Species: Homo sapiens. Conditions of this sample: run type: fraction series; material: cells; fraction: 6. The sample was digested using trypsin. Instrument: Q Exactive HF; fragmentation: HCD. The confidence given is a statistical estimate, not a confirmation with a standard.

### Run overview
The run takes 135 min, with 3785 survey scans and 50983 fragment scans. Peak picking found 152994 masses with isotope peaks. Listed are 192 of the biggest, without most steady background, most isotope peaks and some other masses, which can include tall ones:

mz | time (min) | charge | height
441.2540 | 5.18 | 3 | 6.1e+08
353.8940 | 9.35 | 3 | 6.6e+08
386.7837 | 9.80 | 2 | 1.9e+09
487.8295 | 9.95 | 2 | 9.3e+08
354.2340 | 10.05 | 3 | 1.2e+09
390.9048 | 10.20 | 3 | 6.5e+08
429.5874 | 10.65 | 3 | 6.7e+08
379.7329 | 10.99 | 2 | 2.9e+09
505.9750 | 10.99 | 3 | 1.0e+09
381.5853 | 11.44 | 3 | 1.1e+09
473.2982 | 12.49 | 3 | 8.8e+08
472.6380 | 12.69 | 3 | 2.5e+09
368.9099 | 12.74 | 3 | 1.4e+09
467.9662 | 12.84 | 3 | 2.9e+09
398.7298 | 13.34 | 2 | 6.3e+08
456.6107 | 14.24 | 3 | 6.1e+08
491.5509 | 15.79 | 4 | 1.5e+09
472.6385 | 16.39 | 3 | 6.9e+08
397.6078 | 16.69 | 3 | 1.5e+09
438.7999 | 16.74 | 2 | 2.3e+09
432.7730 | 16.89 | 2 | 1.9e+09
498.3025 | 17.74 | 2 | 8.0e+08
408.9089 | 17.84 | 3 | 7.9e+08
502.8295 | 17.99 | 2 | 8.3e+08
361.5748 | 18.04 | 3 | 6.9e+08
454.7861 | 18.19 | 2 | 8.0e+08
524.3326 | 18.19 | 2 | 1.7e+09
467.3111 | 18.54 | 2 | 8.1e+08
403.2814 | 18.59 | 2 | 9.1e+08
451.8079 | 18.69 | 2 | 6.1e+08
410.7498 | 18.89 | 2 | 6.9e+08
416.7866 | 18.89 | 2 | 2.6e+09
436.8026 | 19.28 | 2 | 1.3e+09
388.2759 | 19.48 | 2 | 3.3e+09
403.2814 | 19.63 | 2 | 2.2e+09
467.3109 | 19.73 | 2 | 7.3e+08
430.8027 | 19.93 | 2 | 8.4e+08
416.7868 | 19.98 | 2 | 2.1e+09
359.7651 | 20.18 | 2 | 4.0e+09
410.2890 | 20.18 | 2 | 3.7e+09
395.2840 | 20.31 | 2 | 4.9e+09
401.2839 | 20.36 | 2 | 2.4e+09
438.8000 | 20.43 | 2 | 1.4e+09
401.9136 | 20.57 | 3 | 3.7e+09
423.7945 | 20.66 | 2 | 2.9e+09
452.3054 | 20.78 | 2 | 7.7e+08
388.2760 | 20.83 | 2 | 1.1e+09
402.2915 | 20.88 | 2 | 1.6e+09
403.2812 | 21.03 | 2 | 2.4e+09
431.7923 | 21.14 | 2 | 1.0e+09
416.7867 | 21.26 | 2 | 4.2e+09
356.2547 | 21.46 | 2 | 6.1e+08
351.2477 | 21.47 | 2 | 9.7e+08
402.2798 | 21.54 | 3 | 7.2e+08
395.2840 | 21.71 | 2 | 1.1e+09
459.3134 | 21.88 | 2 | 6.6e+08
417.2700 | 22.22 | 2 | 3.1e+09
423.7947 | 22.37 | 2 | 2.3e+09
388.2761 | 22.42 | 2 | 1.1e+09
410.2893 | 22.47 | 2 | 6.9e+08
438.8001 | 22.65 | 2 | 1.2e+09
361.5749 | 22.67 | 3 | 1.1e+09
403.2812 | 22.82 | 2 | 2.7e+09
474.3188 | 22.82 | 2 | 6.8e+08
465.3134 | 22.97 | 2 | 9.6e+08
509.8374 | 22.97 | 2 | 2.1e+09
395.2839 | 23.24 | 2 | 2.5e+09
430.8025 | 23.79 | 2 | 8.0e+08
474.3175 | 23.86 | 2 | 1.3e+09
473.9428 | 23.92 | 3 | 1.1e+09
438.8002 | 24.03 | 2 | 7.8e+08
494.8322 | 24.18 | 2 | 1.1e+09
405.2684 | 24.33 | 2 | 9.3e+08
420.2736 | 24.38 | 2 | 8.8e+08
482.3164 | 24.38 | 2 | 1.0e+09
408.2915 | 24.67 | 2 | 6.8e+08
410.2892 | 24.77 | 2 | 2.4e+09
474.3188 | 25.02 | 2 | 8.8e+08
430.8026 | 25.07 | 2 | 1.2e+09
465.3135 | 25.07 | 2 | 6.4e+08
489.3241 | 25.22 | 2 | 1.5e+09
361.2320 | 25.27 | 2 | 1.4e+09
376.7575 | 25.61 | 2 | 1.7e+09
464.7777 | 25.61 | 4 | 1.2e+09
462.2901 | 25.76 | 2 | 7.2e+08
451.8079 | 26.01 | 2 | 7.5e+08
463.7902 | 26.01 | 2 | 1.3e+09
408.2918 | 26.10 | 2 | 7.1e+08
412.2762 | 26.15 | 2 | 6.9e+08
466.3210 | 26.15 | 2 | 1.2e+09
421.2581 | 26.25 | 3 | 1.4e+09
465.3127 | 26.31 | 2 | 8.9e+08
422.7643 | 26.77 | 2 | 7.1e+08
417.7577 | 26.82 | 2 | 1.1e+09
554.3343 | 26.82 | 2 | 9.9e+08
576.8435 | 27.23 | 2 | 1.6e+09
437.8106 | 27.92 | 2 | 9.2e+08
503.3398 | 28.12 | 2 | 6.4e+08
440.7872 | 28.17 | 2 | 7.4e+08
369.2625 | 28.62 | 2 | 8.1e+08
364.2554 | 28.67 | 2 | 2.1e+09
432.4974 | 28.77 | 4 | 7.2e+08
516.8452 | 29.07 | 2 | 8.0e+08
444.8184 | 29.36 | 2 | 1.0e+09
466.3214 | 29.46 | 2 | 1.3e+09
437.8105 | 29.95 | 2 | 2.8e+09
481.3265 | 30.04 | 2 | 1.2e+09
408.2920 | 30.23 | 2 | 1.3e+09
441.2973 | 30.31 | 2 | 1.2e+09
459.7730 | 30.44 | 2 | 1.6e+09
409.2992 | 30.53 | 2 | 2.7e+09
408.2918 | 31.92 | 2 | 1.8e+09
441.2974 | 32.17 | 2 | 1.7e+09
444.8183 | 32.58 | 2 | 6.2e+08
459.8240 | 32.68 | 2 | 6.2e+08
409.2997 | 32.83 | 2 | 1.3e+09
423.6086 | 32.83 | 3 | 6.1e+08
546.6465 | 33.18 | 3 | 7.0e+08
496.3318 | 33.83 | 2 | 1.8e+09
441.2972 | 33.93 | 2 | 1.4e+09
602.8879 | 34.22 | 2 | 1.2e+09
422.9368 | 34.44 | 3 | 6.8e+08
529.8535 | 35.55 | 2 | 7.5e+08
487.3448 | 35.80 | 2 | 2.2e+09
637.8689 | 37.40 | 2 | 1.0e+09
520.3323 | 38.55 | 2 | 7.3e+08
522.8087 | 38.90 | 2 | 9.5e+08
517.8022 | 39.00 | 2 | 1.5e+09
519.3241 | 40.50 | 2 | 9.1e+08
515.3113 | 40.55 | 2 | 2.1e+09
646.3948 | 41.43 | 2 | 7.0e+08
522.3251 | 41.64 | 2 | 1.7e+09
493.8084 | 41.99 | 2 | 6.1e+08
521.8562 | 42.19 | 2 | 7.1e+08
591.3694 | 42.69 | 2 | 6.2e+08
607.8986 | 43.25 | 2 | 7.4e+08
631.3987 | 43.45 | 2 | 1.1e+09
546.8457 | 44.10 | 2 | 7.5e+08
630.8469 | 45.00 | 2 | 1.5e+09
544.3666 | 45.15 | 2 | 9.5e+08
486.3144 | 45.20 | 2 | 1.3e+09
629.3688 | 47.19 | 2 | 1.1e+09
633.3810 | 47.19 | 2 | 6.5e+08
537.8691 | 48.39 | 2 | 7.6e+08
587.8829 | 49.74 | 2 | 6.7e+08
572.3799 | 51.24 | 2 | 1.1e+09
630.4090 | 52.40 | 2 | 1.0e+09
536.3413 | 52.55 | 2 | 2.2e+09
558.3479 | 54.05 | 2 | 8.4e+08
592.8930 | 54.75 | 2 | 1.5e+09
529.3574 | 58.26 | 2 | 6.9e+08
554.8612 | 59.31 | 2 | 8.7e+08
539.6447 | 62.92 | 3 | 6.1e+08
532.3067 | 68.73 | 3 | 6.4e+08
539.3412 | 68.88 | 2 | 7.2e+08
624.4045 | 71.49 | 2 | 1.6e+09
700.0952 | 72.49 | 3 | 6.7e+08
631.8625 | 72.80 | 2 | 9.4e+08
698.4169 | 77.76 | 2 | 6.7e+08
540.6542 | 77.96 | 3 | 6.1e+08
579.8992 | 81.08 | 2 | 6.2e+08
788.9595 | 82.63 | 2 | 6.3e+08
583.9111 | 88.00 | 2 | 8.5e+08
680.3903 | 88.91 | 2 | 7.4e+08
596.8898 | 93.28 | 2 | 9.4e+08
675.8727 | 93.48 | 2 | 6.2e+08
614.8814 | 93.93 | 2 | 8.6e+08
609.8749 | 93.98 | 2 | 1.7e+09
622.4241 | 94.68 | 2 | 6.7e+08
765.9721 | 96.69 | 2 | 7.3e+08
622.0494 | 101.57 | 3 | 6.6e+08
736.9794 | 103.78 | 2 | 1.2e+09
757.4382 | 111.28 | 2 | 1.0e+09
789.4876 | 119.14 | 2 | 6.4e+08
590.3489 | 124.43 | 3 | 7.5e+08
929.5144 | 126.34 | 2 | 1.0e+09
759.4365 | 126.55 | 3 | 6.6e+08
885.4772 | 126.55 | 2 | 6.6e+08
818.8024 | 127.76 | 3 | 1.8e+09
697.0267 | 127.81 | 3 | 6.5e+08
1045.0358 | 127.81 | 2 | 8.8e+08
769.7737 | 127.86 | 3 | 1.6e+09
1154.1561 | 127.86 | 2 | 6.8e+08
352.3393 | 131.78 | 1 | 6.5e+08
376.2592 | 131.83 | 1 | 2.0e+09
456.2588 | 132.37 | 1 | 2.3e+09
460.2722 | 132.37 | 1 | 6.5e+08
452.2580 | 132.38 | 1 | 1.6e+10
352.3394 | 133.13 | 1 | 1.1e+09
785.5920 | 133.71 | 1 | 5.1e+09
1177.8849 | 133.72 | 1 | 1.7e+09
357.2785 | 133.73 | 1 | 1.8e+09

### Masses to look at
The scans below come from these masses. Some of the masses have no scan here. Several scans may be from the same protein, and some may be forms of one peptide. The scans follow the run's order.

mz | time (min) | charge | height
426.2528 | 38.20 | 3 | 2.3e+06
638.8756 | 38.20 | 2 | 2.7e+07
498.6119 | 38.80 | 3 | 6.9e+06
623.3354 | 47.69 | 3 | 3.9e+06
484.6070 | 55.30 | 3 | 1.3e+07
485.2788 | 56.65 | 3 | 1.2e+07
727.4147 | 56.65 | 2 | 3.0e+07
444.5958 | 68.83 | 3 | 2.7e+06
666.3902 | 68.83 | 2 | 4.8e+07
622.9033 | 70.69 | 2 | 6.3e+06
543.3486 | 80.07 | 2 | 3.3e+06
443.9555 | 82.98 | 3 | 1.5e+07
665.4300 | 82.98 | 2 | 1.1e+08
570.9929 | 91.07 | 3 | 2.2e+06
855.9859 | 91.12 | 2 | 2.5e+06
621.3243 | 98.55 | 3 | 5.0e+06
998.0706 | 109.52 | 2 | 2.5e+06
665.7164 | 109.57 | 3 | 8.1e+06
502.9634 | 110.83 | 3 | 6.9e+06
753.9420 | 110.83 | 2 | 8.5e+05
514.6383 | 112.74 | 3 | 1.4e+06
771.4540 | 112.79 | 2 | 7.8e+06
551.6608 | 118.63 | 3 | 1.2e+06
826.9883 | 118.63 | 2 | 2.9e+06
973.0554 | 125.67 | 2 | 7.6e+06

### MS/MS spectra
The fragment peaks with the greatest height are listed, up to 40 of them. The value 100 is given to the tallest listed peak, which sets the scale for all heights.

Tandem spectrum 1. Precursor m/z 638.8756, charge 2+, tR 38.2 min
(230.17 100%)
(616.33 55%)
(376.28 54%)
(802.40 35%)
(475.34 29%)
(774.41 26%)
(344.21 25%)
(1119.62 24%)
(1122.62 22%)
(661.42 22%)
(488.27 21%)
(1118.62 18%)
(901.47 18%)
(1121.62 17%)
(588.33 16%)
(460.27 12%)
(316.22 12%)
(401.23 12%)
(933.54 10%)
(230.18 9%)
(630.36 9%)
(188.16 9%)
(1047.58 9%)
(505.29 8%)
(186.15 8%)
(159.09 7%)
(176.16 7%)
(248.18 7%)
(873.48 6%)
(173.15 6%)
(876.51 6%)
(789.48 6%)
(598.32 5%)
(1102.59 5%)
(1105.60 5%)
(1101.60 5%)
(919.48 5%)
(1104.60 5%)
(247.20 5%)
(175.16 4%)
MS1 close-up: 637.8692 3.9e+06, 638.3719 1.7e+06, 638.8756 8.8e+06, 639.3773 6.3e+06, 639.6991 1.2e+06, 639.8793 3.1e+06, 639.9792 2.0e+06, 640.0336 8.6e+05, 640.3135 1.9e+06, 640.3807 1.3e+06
Ranking: {"[+229.1629]-NGSQWVK[+229.1629]": "99%"}
Assigned peaks:
| m/z | ion |
|---|---|
| 159.09 | imm W |
| 230.17 | cleaved tag |
| 316.22 | a1 |
| 344.21 | b1 |
| 376.28 | y1 |
| 401.23 | b2 |
| 460.27 | a3 |
| 475.34 | y2 |
| 488.27 | b3 |
| 588.33 | a4 |
| 598.32 | b4-18 |
| 616.33 | b4 |
| 630.36 | prec-17^2 |
| 661.42 | y3 |
| 774.41 | a5 |
| 789.48 | y4 |
| 802.40 | b5 |
| 873.48 | a6 |
| 876.51 | y5 |
| 901.47 | b6 |
| 933.54 | y6 |

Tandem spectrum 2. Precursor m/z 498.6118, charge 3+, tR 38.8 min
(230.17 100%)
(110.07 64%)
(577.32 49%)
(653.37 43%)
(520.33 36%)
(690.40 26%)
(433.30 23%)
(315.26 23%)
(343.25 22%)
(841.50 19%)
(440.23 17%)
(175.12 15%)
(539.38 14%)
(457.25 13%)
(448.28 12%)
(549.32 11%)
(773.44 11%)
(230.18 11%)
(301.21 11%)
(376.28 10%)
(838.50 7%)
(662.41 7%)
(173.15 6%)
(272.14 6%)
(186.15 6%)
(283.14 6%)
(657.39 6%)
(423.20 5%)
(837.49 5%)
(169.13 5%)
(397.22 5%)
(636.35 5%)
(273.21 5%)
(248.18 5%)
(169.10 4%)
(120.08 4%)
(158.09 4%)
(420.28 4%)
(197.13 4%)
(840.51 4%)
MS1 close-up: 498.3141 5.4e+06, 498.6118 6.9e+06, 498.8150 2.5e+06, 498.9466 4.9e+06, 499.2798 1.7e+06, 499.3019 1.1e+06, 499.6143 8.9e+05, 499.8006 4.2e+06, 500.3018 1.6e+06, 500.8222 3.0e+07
Ranking: {"[+229.1629]-AFELM[+15.9949]HSGK[+229.1629]": "99%"}
Assigned peaks:
| m/z | ion |
|---|---|
| 110.07 | imm H |
| 120.08 | imm F |
| 230.17 | cleaved tag |
| 273.21 | a1 |
| 301.21 | b1 |
| 376.28 | y1 |
| 420.28 | a2 |
| 433.30 | y2 |
| 448.28 | b2 |
| 520.33 | y3 |
| 549.32 | a3 |
| 577.32 | b3 |
| 657.39 | y4 |
| 662.41 | a4 |
| 690.40 | b4 |
| 773.44 | b5-64 |

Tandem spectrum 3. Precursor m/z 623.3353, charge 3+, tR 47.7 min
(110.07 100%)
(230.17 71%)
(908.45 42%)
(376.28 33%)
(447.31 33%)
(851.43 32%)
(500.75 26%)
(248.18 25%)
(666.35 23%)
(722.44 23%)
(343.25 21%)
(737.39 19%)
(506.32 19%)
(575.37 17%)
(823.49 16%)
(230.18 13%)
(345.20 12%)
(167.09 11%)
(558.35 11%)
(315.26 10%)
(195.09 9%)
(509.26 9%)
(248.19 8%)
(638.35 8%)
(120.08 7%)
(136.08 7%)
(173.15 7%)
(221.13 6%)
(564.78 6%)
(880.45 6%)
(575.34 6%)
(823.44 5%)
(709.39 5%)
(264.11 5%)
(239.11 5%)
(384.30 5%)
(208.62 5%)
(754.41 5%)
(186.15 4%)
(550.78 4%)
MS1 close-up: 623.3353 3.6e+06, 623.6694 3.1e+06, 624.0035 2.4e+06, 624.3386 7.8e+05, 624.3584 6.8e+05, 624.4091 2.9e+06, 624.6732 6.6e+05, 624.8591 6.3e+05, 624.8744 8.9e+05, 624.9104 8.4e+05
Ranking: {"[+229.1629]-LYC[+57.0215]ANGHTFQAK[+229.1629]": "99%"}
Assigned peaks:
| m/z | ion |
|---|---|
| 110.07 | imm H |
| 120.08 | imm F |
| 136.08 | imm Y |
| 167.09 | int. GH-28 |
| 195.09 | int. GH |
| 230.17 | cleaved tag |
| 239.11 | int. HT |
| 315.26 | a1 |
| 343.25 | b1 |
| 376.28 | y1 |
| 447.31 | y2 |
| 506.32 | b2 |
| 558.35 | y3-17 |
| 564.78 | b8-18^2 |
| 575.37 | y3 |
| 638.35 | a3 |
| 666.35 | b3 |
| 709.39 | a4 |
| 722.44 | y4 |
| 737.39 | b4 |
| 823.44 | a5 |
| 823.49 | y5 |
| 851.43 | b5 |
| 880.45 | a6 |
| 908.45 | b6 |

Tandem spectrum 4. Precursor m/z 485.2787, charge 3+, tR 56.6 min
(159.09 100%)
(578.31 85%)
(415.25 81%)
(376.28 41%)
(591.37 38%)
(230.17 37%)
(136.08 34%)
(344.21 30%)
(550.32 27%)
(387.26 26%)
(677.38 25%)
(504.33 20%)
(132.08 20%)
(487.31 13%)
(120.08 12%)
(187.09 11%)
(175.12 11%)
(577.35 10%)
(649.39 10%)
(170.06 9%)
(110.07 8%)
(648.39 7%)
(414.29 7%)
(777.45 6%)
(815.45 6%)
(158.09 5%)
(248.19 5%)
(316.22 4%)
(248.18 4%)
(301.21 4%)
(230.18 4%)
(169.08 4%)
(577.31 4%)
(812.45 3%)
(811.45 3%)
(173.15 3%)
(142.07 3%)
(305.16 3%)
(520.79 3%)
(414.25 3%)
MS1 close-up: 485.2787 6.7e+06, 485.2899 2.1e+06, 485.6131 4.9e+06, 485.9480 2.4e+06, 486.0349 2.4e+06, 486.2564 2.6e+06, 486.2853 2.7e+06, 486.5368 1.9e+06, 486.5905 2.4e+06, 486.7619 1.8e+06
Ranking: {"[+229.1629]-NAYVWSQK[+229.1629]": "99%"}
Assigned peaks:
| m/z | ion |
|---|---|
| 136.08 | imm Y |
| 159.09 | imm W |
| 230.17 | cleaved tag |
| 316.22 | a1 |
| 344.21 | b1 |
| 376.28 | y1 |
| 387.26 | a2 |
| 415.25 | b2 |
| 487.31 | y2-17 |
| 504.33 | y2 |
| 550.32 | a3 |
| 578.31 | b3 |
| 591.37 | y3 |
| 649.39 | a4 |
| 677.38 | b4 |
| 777.45 | y4 |

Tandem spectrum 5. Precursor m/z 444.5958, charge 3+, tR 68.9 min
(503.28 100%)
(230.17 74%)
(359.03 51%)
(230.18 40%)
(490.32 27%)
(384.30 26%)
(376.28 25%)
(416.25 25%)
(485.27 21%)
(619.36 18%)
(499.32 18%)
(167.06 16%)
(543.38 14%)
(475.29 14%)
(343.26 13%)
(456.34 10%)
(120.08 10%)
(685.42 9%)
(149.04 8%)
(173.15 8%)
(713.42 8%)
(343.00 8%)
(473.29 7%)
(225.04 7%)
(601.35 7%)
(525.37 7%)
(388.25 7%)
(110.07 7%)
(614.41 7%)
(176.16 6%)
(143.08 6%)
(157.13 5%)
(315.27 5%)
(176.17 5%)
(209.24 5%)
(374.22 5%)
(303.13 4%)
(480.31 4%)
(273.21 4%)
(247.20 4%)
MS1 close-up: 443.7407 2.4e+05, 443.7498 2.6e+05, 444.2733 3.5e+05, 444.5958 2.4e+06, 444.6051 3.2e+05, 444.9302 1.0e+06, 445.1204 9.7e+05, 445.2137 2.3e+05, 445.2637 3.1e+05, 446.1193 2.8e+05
Ranking: {"[+229.1629]-WSPLENK[+229.1629]": "98%"}
Assigned peaks:
| m/z | ion |
|---|---|
| 230.17 | cleaved tag |
| 376.28 | y1 |
| 388.25 | a1 |
| 416.25 | b1 |
| 473.29 | y2-17 |
| 475.29 | a2 |
| 485.27 | b2-18 |
| 490.32 | y2 |
| 503.28 | b2 |
| 601.35 | y3-18 |
| 619.36 | y3 |
| 685.42 | a4 |
| 713.42 | b4 |

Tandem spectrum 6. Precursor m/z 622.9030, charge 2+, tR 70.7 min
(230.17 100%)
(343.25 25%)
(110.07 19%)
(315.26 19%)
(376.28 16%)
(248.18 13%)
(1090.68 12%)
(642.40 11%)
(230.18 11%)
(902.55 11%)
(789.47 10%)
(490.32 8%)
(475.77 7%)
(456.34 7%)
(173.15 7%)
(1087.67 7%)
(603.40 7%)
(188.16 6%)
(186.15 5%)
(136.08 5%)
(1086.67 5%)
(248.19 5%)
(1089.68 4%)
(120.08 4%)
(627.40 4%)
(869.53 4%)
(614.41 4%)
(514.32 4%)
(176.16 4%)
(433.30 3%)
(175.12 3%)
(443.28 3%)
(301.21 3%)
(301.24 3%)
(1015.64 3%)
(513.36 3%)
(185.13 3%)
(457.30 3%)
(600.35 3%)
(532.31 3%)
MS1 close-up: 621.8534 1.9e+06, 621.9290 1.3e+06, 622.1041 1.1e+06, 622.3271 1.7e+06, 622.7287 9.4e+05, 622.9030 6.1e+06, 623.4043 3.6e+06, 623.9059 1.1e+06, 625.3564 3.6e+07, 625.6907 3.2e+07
Ranking: {"[+229.1629]-IIGELNK[+229.1629]": "99%"}
Assigned peaks:
| m/z | ion |
|---|---|
| 230.17 | cleaved tag |
| 315.26 | a1 |
| 343.25 | b1 |
| 376.28 | y1 |
| 456.34 | b2 |
| 490.32 | y2 |
| 513.36 | b3 |
| 603.40 | y3 |
| 614.41 | a4 |
| 642.40 | b4 |
| 789.47 | y5 |
| 869.53 | b6 |
| 902.55 | y6 |

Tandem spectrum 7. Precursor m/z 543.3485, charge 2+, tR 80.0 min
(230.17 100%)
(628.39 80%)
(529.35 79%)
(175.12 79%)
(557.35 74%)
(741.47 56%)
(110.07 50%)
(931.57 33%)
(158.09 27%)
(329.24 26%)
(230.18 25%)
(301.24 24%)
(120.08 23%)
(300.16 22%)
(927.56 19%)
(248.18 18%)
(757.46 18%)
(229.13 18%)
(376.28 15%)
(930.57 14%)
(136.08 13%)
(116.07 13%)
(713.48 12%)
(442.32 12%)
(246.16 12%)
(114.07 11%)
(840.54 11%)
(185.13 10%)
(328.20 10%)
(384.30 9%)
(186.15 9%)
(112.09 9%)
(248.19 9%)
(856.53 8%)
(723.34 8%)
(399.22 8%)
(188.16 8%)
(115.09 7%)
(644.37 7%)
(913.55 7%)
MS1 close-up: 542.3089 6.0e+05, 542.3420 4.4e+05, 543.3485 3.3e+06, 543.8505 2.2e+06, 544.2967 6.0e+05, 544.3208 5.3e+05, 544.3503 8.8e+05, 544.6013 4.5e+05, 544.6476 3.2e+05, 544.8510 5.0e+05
Ranking: {"[+229.1629]-VLDALVAR": "99%"}
Assigned peaks:
| m/z | ion |
|---|---|
| 112.09 | imm R-17 |
| 158.09 | y1-17 |
| 175.12 | y1 |
| 185.13 | int. AL |
| 229.13 | y2-17 |
| 230.17 | cleaved tag |
| 246.16 | y2 |
| 300.16 | int. LDA |
| 301.24 | a1 |
| 328.20 | y3-17 |
| 329.24 | b1 |
| 399.22 | int. DALV |
| 442.32 | b2 |
| 529.35 | y5 |
| 557.35 | b3 |
| 628.39 | b4 |
| 644.37 | y6 |
| 713.48 | a5 |
| 741.47 | b5 |
| 757.46 | y7 |
| 840.54 | b6 |

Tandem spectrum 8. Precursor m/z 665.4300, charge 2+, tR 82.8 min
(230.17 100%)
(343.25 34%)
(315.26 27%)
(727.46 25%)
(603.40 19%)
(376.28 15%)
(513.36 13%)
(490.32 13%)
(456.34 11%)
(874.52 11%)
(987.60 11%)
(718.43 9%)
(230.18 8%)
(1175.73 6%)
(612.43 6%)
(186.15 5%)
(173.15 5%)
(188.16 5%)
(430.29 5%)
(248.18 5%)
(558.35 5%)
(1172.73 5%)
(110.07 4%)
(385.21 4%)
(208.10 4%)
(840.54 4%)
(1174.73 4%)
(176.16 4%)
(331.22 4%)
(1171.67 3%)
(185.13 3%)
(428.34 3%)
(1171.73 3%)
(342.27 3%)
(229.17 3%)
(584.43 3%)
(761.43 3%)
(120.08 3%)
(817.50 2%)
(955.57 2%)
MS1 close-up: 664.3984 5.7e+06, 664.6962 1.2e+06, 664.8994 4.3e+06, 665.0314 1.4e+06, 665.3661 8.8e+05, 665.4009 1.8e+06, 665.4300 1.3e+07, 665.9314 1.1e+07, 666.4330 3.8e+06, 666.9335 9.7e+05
Ranking: {"[+229.1629]-IIGVDINK[+229.1629]": "99%"}
Assigned peaks:
| m/z | ion |
|---|---|
| 230.17 | cleaved tag |
| 315.26 | a1 |
| 343.25 | b1 |
| 376.28 | y1 |
| 385.21 | int. IGVD |
| 428.34 | a2 |
| 456.34 | b2 |
| 490.32 | y2 |
| 513.36 | b3 |
| 584.43 | a4 |
| 603.40 | y3 |
| 612.43 | b4 |
| 718.43 | y4 |
| 727.46 | b5 |
| 817.50 | y5 |
| 840.54 | b6 |
| 874.52 | y6 |
| 987.60 | y7 |

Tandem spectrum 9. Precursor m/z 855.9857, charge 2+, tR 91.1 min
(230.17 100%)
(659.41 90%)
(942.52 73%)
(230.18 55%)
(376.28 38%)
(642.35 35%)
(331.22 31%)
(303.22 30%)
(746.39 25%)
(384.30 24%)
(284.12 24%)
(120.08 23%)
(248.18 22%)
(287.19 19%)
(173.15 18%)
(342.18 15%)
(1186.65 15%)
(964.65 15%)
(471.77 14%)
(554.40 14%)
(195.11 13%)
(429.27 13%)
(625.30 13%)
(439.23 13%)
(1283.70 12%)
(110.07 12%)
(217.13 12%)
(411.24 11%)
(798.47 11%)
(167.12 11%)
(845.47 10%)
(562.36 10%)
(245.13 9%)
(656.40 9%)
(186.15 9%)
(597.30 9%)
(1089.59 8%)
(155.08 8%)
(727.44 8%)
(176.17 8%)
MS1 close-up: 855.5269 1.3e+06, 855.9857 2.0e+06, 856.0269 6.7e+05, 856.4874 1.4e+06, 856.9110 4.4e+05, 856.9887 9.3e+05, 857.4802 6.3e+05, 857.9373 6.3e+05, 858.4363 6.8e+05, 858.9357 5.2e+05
Ranking: {"[+229.1629]-TPPPFPGEPWK[+229.1629]": "99%"}
Assigned peaks:
| m/z | ion |
|---|---|
| 120.08 | imm F |
| 155.08 | int. PG |
| 167.12 | int. PP-28 |
| 195.11 | int. PP |
| 217.13 | int. PF-28 |
| 230.17 | cleaved tag |
| 245.13 | int. PF |
| 284.12 | int. PGE |
| 303.22 | a1 |
| 331.22 | b1 |
| 342.18 | int. PPF |
| 376.28 | y1 |
| 439.23 | int. PPPF |
| 471.77 | y6^2 |
| 562.36 | y2 |
| 625.30 | int. PPFPGE |
| 642.35 | y9^2 |
| 659.41 | y3 |
| 845.47 | y5 |
| 942.52 | y6 |
| 1089.59 | y7 |
| 1186.65 | y8 |
| 1283.70 | y9 |

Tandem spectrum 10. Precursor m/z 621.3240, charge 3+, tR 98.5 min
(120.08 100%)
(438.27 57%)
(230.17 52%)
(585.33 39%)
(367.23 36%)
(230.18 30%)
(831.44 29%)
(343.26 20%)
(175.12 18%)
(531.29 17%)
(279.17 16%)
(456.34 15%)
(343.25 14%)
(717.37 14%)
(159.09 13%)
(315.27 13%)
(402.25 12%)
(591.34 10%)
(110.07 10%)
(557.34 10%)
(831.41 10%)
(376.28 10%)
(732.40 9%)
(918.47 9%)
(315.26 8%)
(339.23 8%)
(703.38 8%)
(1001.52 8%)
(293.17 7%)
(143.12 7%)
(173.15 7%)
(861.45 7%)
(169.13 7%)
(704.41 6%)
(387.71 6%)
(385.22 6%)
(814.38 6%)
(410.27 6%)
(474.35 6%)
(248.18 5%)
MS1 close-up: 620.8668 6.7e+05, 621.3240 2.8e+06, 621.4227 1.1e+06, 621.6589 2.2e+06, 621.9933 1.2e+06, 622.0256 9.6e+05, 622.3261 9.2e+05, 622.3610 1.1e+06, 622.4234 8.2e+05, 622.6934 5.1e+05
Ranking: {"[+229.1629]-HAFFEGLNWENIR": "99%"}
Assigned peaks:
| m/z | ion |
|---|---|
| 110.07 | imm H |
| 120.08 | imm F |
| 159.09 | imm W |
| 175.12 | y1 |
| 230.17 | cleaved tag |
| 293.17 | b3^2 |
| 339.23 | a1 |
| 367.23 | b1 |
| 385.22 | y3-17 |
| 402.25 | y3 |
| 410.27 | a2 |
| 438.27 | b2 |
| 531.29 | y4 |
| 557.34 | a3 |
| 585.33 | b3 |
| 704.41 | a4 |
| 717.37 | y5 |
| 732.40 | b4 |
| 814.38 | y6-17 |
| 831.41 | y6 |
| 861.45 | b5 |
| 918.47 | b6 |
| 1001.52 | y8 |

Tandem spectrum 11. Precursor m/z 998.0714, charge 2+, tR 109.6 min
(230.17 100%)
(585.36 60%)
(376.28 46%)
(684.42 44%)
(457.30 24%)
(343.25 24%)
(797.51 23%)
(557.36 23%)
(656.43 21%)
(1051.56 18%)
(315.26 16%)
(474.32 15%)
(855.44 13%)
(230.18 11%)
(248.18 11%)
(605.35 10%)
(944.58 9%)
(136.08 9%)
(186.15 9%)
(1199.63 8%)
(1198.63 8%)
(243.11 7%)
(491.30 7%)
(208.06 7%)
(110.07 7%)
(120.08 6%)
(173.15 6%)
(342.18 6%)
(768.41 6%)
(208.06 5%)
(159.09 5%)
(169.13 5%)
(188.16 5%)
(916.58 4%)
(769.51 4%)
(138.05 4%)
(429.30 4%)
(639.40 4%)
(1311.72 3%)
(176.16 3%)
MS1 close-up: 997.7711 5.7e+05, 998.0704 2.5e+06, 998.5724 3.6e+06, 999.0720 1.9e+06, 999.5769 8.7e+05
Ranking: {"[+229.1629]-LNQVIFPVSYNDK[+229.1629]": "99%"}
Assigned peaks:
| m/z | ion |
|---|---|
| 120.08 | imm F |
| 136.08 | imm Y |
| 230.17 | cleaved tag |
| 243.11 | int. NQ |
| 315.26 | a1 |
| 342.18 | int. NQV |
| 343.25 | b1 |
| 376.28 | y1 |
| 429.30 | a2 |
| 457.30 | b2 |
| 491.30 | y2 |
| 557.36 | a3 |
| 585.36 | b3 |
| 605.35 | y3 |
| 656.43 | a4 |
| 684.42 | b4 |
| 768.41 | y4 |
| 769.51 | a5 |
| 797.51 | b5 |
| 855.44 | y5 |
| 916.58 | a6 |
| 944.58 | b6 |
| 1051.56 | y7 |
| 1198.63 | y8 |
| 1199.63 | y8+i |
| 1311.72 | y9 |

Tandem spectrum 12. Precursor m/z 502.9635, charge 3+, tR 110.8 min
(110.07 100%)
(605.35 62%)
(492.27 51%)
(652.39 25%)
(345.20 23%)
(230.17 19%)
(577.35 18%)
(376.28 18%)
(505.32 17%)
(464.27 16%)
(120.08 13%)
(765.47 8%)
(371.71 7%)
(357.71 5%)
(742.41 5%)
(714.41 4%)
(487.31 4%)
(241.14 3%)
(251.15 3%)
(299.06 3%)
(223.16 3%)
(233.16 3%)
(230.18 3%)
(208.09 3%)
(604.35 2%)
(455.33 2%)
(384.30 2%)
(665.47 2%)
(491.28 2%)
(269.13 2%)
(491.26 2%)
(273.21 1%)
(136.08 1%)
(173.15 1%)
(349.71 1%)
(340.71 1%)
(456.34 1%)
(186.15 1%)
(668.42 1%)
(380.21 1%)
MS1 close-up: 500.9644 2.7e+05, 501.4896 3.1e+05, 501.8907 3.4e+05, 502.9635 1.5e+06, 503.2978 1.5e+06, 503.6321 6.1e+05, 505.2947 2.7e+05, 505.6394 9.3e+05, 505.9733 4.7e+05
Ranking: {"[+229.1629]-DFLHLFEK[+229.1629]": "99%"}
Assigned peaks:
| m/z | ion |
|---|---|
| 110.07 | imm H |
| 120.08 | imm F |
| 223.16 | int. LH-28 |
| 230.17 | cleaved tag |
| 251.15 | int. LH |
| 345.20 | b1 |
| 371.71 | b4^2 |
| 376.28 | y1 |
| 464.27 | a2 |
| 487.31 | y2-18 |
| 492.27 | b2 |
| 505.32 | y2 |
| 577.35 | a3 |
| 605.35 | b3 |
| 652.39 | y3 |
| 714.41 | a4 |
| 742.41 | b4 |
| 765.47 | y4 |

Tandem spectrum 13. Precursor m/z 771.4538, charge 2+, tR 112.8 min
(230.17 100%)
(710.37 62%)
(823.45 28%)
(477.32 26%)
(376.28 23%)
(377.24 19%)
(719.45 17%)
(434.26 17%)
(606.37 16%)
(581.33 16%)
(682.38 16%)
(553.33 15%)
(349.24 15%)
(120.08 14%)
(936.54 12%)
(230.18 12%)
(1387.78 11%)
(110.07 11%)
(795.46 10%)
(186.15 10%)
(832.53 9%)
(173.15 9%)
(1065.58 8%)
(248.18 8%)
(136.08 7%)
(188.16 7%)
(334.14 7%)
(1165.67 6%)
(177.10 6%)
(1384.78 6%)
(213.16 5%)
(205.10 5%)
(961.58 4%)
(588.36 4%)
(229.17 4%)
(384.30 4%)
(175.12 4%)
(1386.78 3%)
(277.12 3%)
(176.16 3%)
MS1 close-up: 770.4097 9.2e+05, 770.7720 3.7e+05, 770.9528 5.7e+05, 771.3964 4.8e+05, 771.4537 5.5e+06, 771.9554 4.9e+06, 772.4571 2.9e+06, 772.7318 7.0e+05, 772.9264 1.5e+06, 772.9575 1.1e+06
Ranking: {"[+229.1629]-FGFEIIETK[+229.1629]": "99%"}
Assigned peaks:
| m/z | ion |
|---|---|
| 120.08 | imm F |
| 177.10 | int. GF-28 |
| 205.10 | int. GF |
| 230.17 | cleaved tag |
| 277.12 | int. FE |
| 334.14 | int. GFE |
| 349.24 | a1 |
| 376.28 | y1 |
| 377.24 | b1 |
| 434.26 | b2 |
| 477.32 | y2 |
| 553.33 | a3 |
| 581.33 | b3 |
| 588.36 | y3-18 |
| 606.37 | y3 |
| 682.38 | a4 |
| 710.37 | b4 |
| 719.45 | y4 |
| 795.46 | a5 |
| 823.45 | b5 |
| 832.53 | y5 |
| 936.54 | b6 |
| 961.58 | y6 |
| 1065.58 | b7 |
| 1165.67 | y8 |

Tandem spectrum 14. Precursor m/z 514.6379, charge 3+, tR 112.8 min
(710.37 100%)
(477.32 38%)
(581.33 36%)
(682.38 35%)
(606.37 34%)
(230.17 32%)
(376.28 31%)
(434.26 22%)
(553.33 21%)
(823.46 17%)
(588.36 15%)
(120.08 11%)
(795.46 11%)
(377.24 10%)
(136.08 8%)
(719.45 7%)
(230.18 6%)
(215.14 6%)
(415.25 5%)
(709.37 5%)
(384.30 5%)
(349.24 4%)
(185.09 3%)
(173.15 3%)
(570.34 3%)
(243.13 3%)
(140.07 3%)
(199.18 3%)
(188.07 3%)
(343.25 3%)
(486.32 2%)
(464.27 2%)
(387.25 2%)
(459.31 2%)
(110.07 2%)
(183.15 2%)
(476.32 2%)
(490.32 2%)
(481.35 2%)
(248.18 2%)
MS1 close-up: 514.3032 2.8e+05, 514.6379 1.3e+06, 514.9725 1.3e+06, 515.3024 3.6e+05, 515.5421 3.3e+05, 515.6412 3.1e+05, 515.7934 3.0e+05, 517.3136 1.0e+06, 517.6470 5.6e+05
The same neutral mass as scan 13, in a different charge state and at about the same time. Shared peaks include scan 13's b2, b3, b4, b5, y1, y2, y3 and y4.
Ranking: {"[+229.1629]-FGFEIIETK[+229.1629]": "99%"}
Assigned peaks:
| m/z | ion |
|---|---|
| 120.08 | imm F |
| 215.14 | int. EI-28 |
| 230.17 | cleaved tag |
| 243.13 | int. EI |
| 349.24 | a1 |
| 376.28 | y1 |
| 377.24 | b1 |
| 434.26 | b2 |
| 459.31 | y2-18 |
| 477.32 | y2 |
| 553.33 | a3 |
| 581.33 | b3 |
| 588.36 | y3-18 |
| 606.37 | y3 |
| 682.38 | a4 |
| 710.37 | b4 |
| 719.45 | y4 |
| 795.46 | a5 |
| 823.46 | b5 |

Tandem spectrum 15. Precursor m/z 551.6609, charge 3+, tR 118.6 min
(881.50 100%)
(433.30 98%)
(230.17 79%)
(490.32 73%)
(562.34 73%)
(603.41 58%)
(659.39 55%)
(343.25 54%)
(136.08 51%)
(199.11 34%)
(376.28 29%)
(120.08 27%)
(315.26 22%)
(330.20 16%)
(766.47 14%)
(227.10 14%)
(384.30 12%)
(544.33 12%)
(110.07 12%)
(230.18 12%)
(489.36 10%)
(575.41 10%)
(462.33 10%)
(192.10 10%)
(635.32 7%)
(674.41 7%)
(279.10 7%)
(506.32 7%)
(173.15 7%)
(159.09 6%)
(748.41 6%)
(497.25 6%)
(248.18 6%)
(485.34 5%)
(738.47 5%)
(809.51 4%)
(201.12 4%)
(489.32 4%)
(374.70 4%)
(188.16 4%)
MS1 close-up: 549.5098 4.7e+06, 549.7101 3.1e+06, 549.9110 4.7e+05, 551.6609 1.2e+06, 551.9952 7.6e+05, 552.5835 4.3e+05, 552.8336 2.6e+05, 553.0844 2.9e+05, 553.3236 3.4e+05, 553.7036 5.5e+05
Ranking: {"[+229.1629]-LFLYDLPEGK[+229.1629]": "99%"}
Assigned peaks:
| m/z | ion |
|---|---|
| 120.08 | imm F |
| 136.08 | imm Y |
| 199.11 | int. PE-28 |
| 227.10 | int. PE |
| 230.17 | cleaved tag |
| 279.10 | int. YD |
| 315.26 | a1 |
| 330.20 | y4^2 |
| 343.25 | b1 |
| 376.28 | y1 |
| 433.30 | y2 |
| 462.33 | a2 |
| 490.32 | b2 |
| 544.33 | y3-18 |
| 562.34 | y3 |
| 575.41 | a3 |
| 603.41 | b3 |
| 659.39 | y4 |
| 738.47 | a4 |
| 766.47 | b4 |
| 881.50 | b5 |

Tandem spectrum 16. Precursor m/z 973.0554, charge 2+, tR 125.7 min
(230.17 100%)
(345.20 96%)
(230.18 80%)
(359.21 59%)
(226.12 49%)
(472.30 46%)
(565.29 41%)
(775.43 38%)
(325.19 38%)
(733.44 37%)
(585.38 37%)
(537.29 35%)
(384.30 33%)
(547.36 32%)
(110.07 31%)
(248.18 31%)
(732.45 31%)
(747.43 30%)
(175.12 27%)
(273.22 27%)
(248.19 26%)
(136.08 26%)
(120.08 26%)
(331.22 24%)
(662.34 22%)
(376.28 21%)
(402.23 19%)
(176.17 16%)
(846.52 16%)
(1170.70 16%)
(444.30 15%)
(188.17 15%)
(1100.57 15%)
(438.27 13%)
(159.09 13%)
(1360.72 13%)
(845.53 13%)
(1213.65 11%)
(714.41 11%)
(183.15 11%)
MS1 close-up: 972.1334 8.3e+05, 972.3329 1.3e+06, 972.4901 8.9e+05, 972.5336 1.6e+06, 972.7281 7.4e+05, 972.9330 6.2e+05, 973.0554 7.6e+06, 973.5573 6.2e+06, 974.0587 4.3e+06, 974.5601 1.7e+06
Ranking: {"[+229.1629]-ELLFLSNANPSLLER": "99%"}
Assigned peaks:
| m/z | ion |
|---|---|
| 120.08 | imm F |
| 175.12 | y1 |
| 230.17 | cleaved tag |
| 331.22 | a1 |
| 359.21 | b1 |
| 444.30 | a2 |
| 472.30 | b2 |
| 585.38 | b3 |
| 714.41 | y6 |
| 732.45 | b4 |
| 845.53 | b5 |
| 1100.57 | y10 |
| 1213.65 | y11 |
| 1360.72 | y12 |

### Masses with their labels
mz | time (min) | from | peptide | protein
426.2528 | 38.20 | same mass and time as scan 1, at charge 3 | [+229.1629]-NGSQWVK[+229.1629] | ARPC1A
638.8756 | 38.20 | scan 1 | [+229.1629]-NGSQWVK[+229.1629] | ARPC1A
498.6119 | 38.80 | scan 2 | [+229.1629]-AFELM[+15.9949]HSGK[+229.1629] | ADH5
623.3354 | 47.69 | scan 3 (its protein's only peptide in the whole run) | [+229.1629]-LYC[+57.0215]ANGHTFQAK[+229.1629] | PRKCI (rests on one peptide)
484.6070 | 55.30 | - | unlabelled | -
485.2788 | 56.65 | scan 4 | [+229.1629]-NAYVWSQK[+229.1629] | ARPC1A
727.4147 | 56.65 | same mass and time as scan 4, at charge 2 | [+229.1629]-NAYVWSQK[+229.1629] | ARPC1A
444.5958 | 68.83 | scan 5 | [+229.1629]-WSPLENK[+229.1629] | ARPC1A
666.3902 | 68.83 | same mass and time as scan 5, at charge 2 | [+229.1629]-WSPLENK[+229.1629] | ARPC1A
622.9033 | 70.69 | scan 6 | [+229.1629]-IIGELNK[+229.1629] | GTPBP10
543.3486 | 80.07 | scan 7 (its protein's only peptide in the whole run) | [+229.1629]-VLDALVAR | TRAPPC5 (rests on one peptide)
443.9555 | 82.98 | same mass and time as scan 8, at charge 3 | [+229.1629]-IIGVDINK[+229.1629] | ADH5
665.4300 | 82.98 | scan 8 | [+229.1629]-IIGVDINK[+229.1629] | ADH5
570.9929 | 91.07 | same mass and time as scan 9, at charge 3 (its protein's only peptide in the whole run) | [+229.1629]-TPPPFPGEPWK[+229.1629] | HSPB8 (rests on one peptide)
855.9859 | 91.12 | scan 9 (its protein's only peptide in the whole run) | [+229.1629]-TPPPFPGEPWK[+229.1629] | HSPB8 (rests on one peptide)
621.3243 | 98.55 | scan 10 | [+229.1629]-HAFFEGLNWENIR | CDC42BPB
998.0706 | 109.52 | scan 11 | [+229.1629]-LNQVIFPVSYNDK[+229.1629] | NAA50
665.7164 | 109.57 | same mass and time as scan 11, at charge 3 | [+229.1629]-LNQVIFPVSYNDK[+229.1629] | NAA50
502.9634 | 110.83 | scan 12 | [+229.1629]-DFLHLFEK[+229.1629] | GTPBP10
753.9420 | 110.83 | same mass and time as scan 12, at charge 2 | [+229.1629]-DFLHLFEK[+229.1629] | GTPBP10
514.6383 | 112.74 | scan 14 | [+229.1629]-FGFEIIETK[+229.1629] | NAA50
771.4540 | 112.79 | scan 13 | [+229.1629]-FGFEIIETK[+229.1629] | NAA50
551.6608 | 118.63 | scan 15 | [+229.1629]-LFLYDLPEGK[+229.1629] | CDC42BPB
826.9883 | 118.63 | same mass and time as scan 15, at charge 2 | [+229.1629]-LFLYDLPEGK[+229.1629] | CDC42BPB
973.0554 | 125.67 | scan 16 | [+229.1629]-ELLFLSNANPSLLER | DAP3

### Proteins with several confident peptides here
- Scans 1, 4 and 5: 3 peptides of Actin-related protein 2/3 complex subunit 1A (ARPC1A, Q92747). These scans cover residues 38-44, 75-82 and 104-110 of its 370 residues.
- Scans 2 and 8: 2 peptides of Alcohol dehydrogenase class-3 (ADH5, P11766). These scans cover residues 219-226 and 358-366 of its 374 residues.
- Scans 6 and 12: 2 peptides of GTP-binding protein 10 (GTPBP10, A4D1E9). These scans cover residues 105-111 and 301-308 of its 387 residues.
- Scans 10 and 15: 2 peptides of Serine/threonine-protein kinase MRCK beta (CDC42BPB, Q9Y5S2). These scans cover residues 339-351 and 1126-1135 of its 1711 residues.
- Scans 11, 13 and 14: 2 peptides of N-alpha-acetyltransferase 50 (NAA50, Q9GZZ1). These scans cover residues 22-34 and 127-135 of its 169 residues.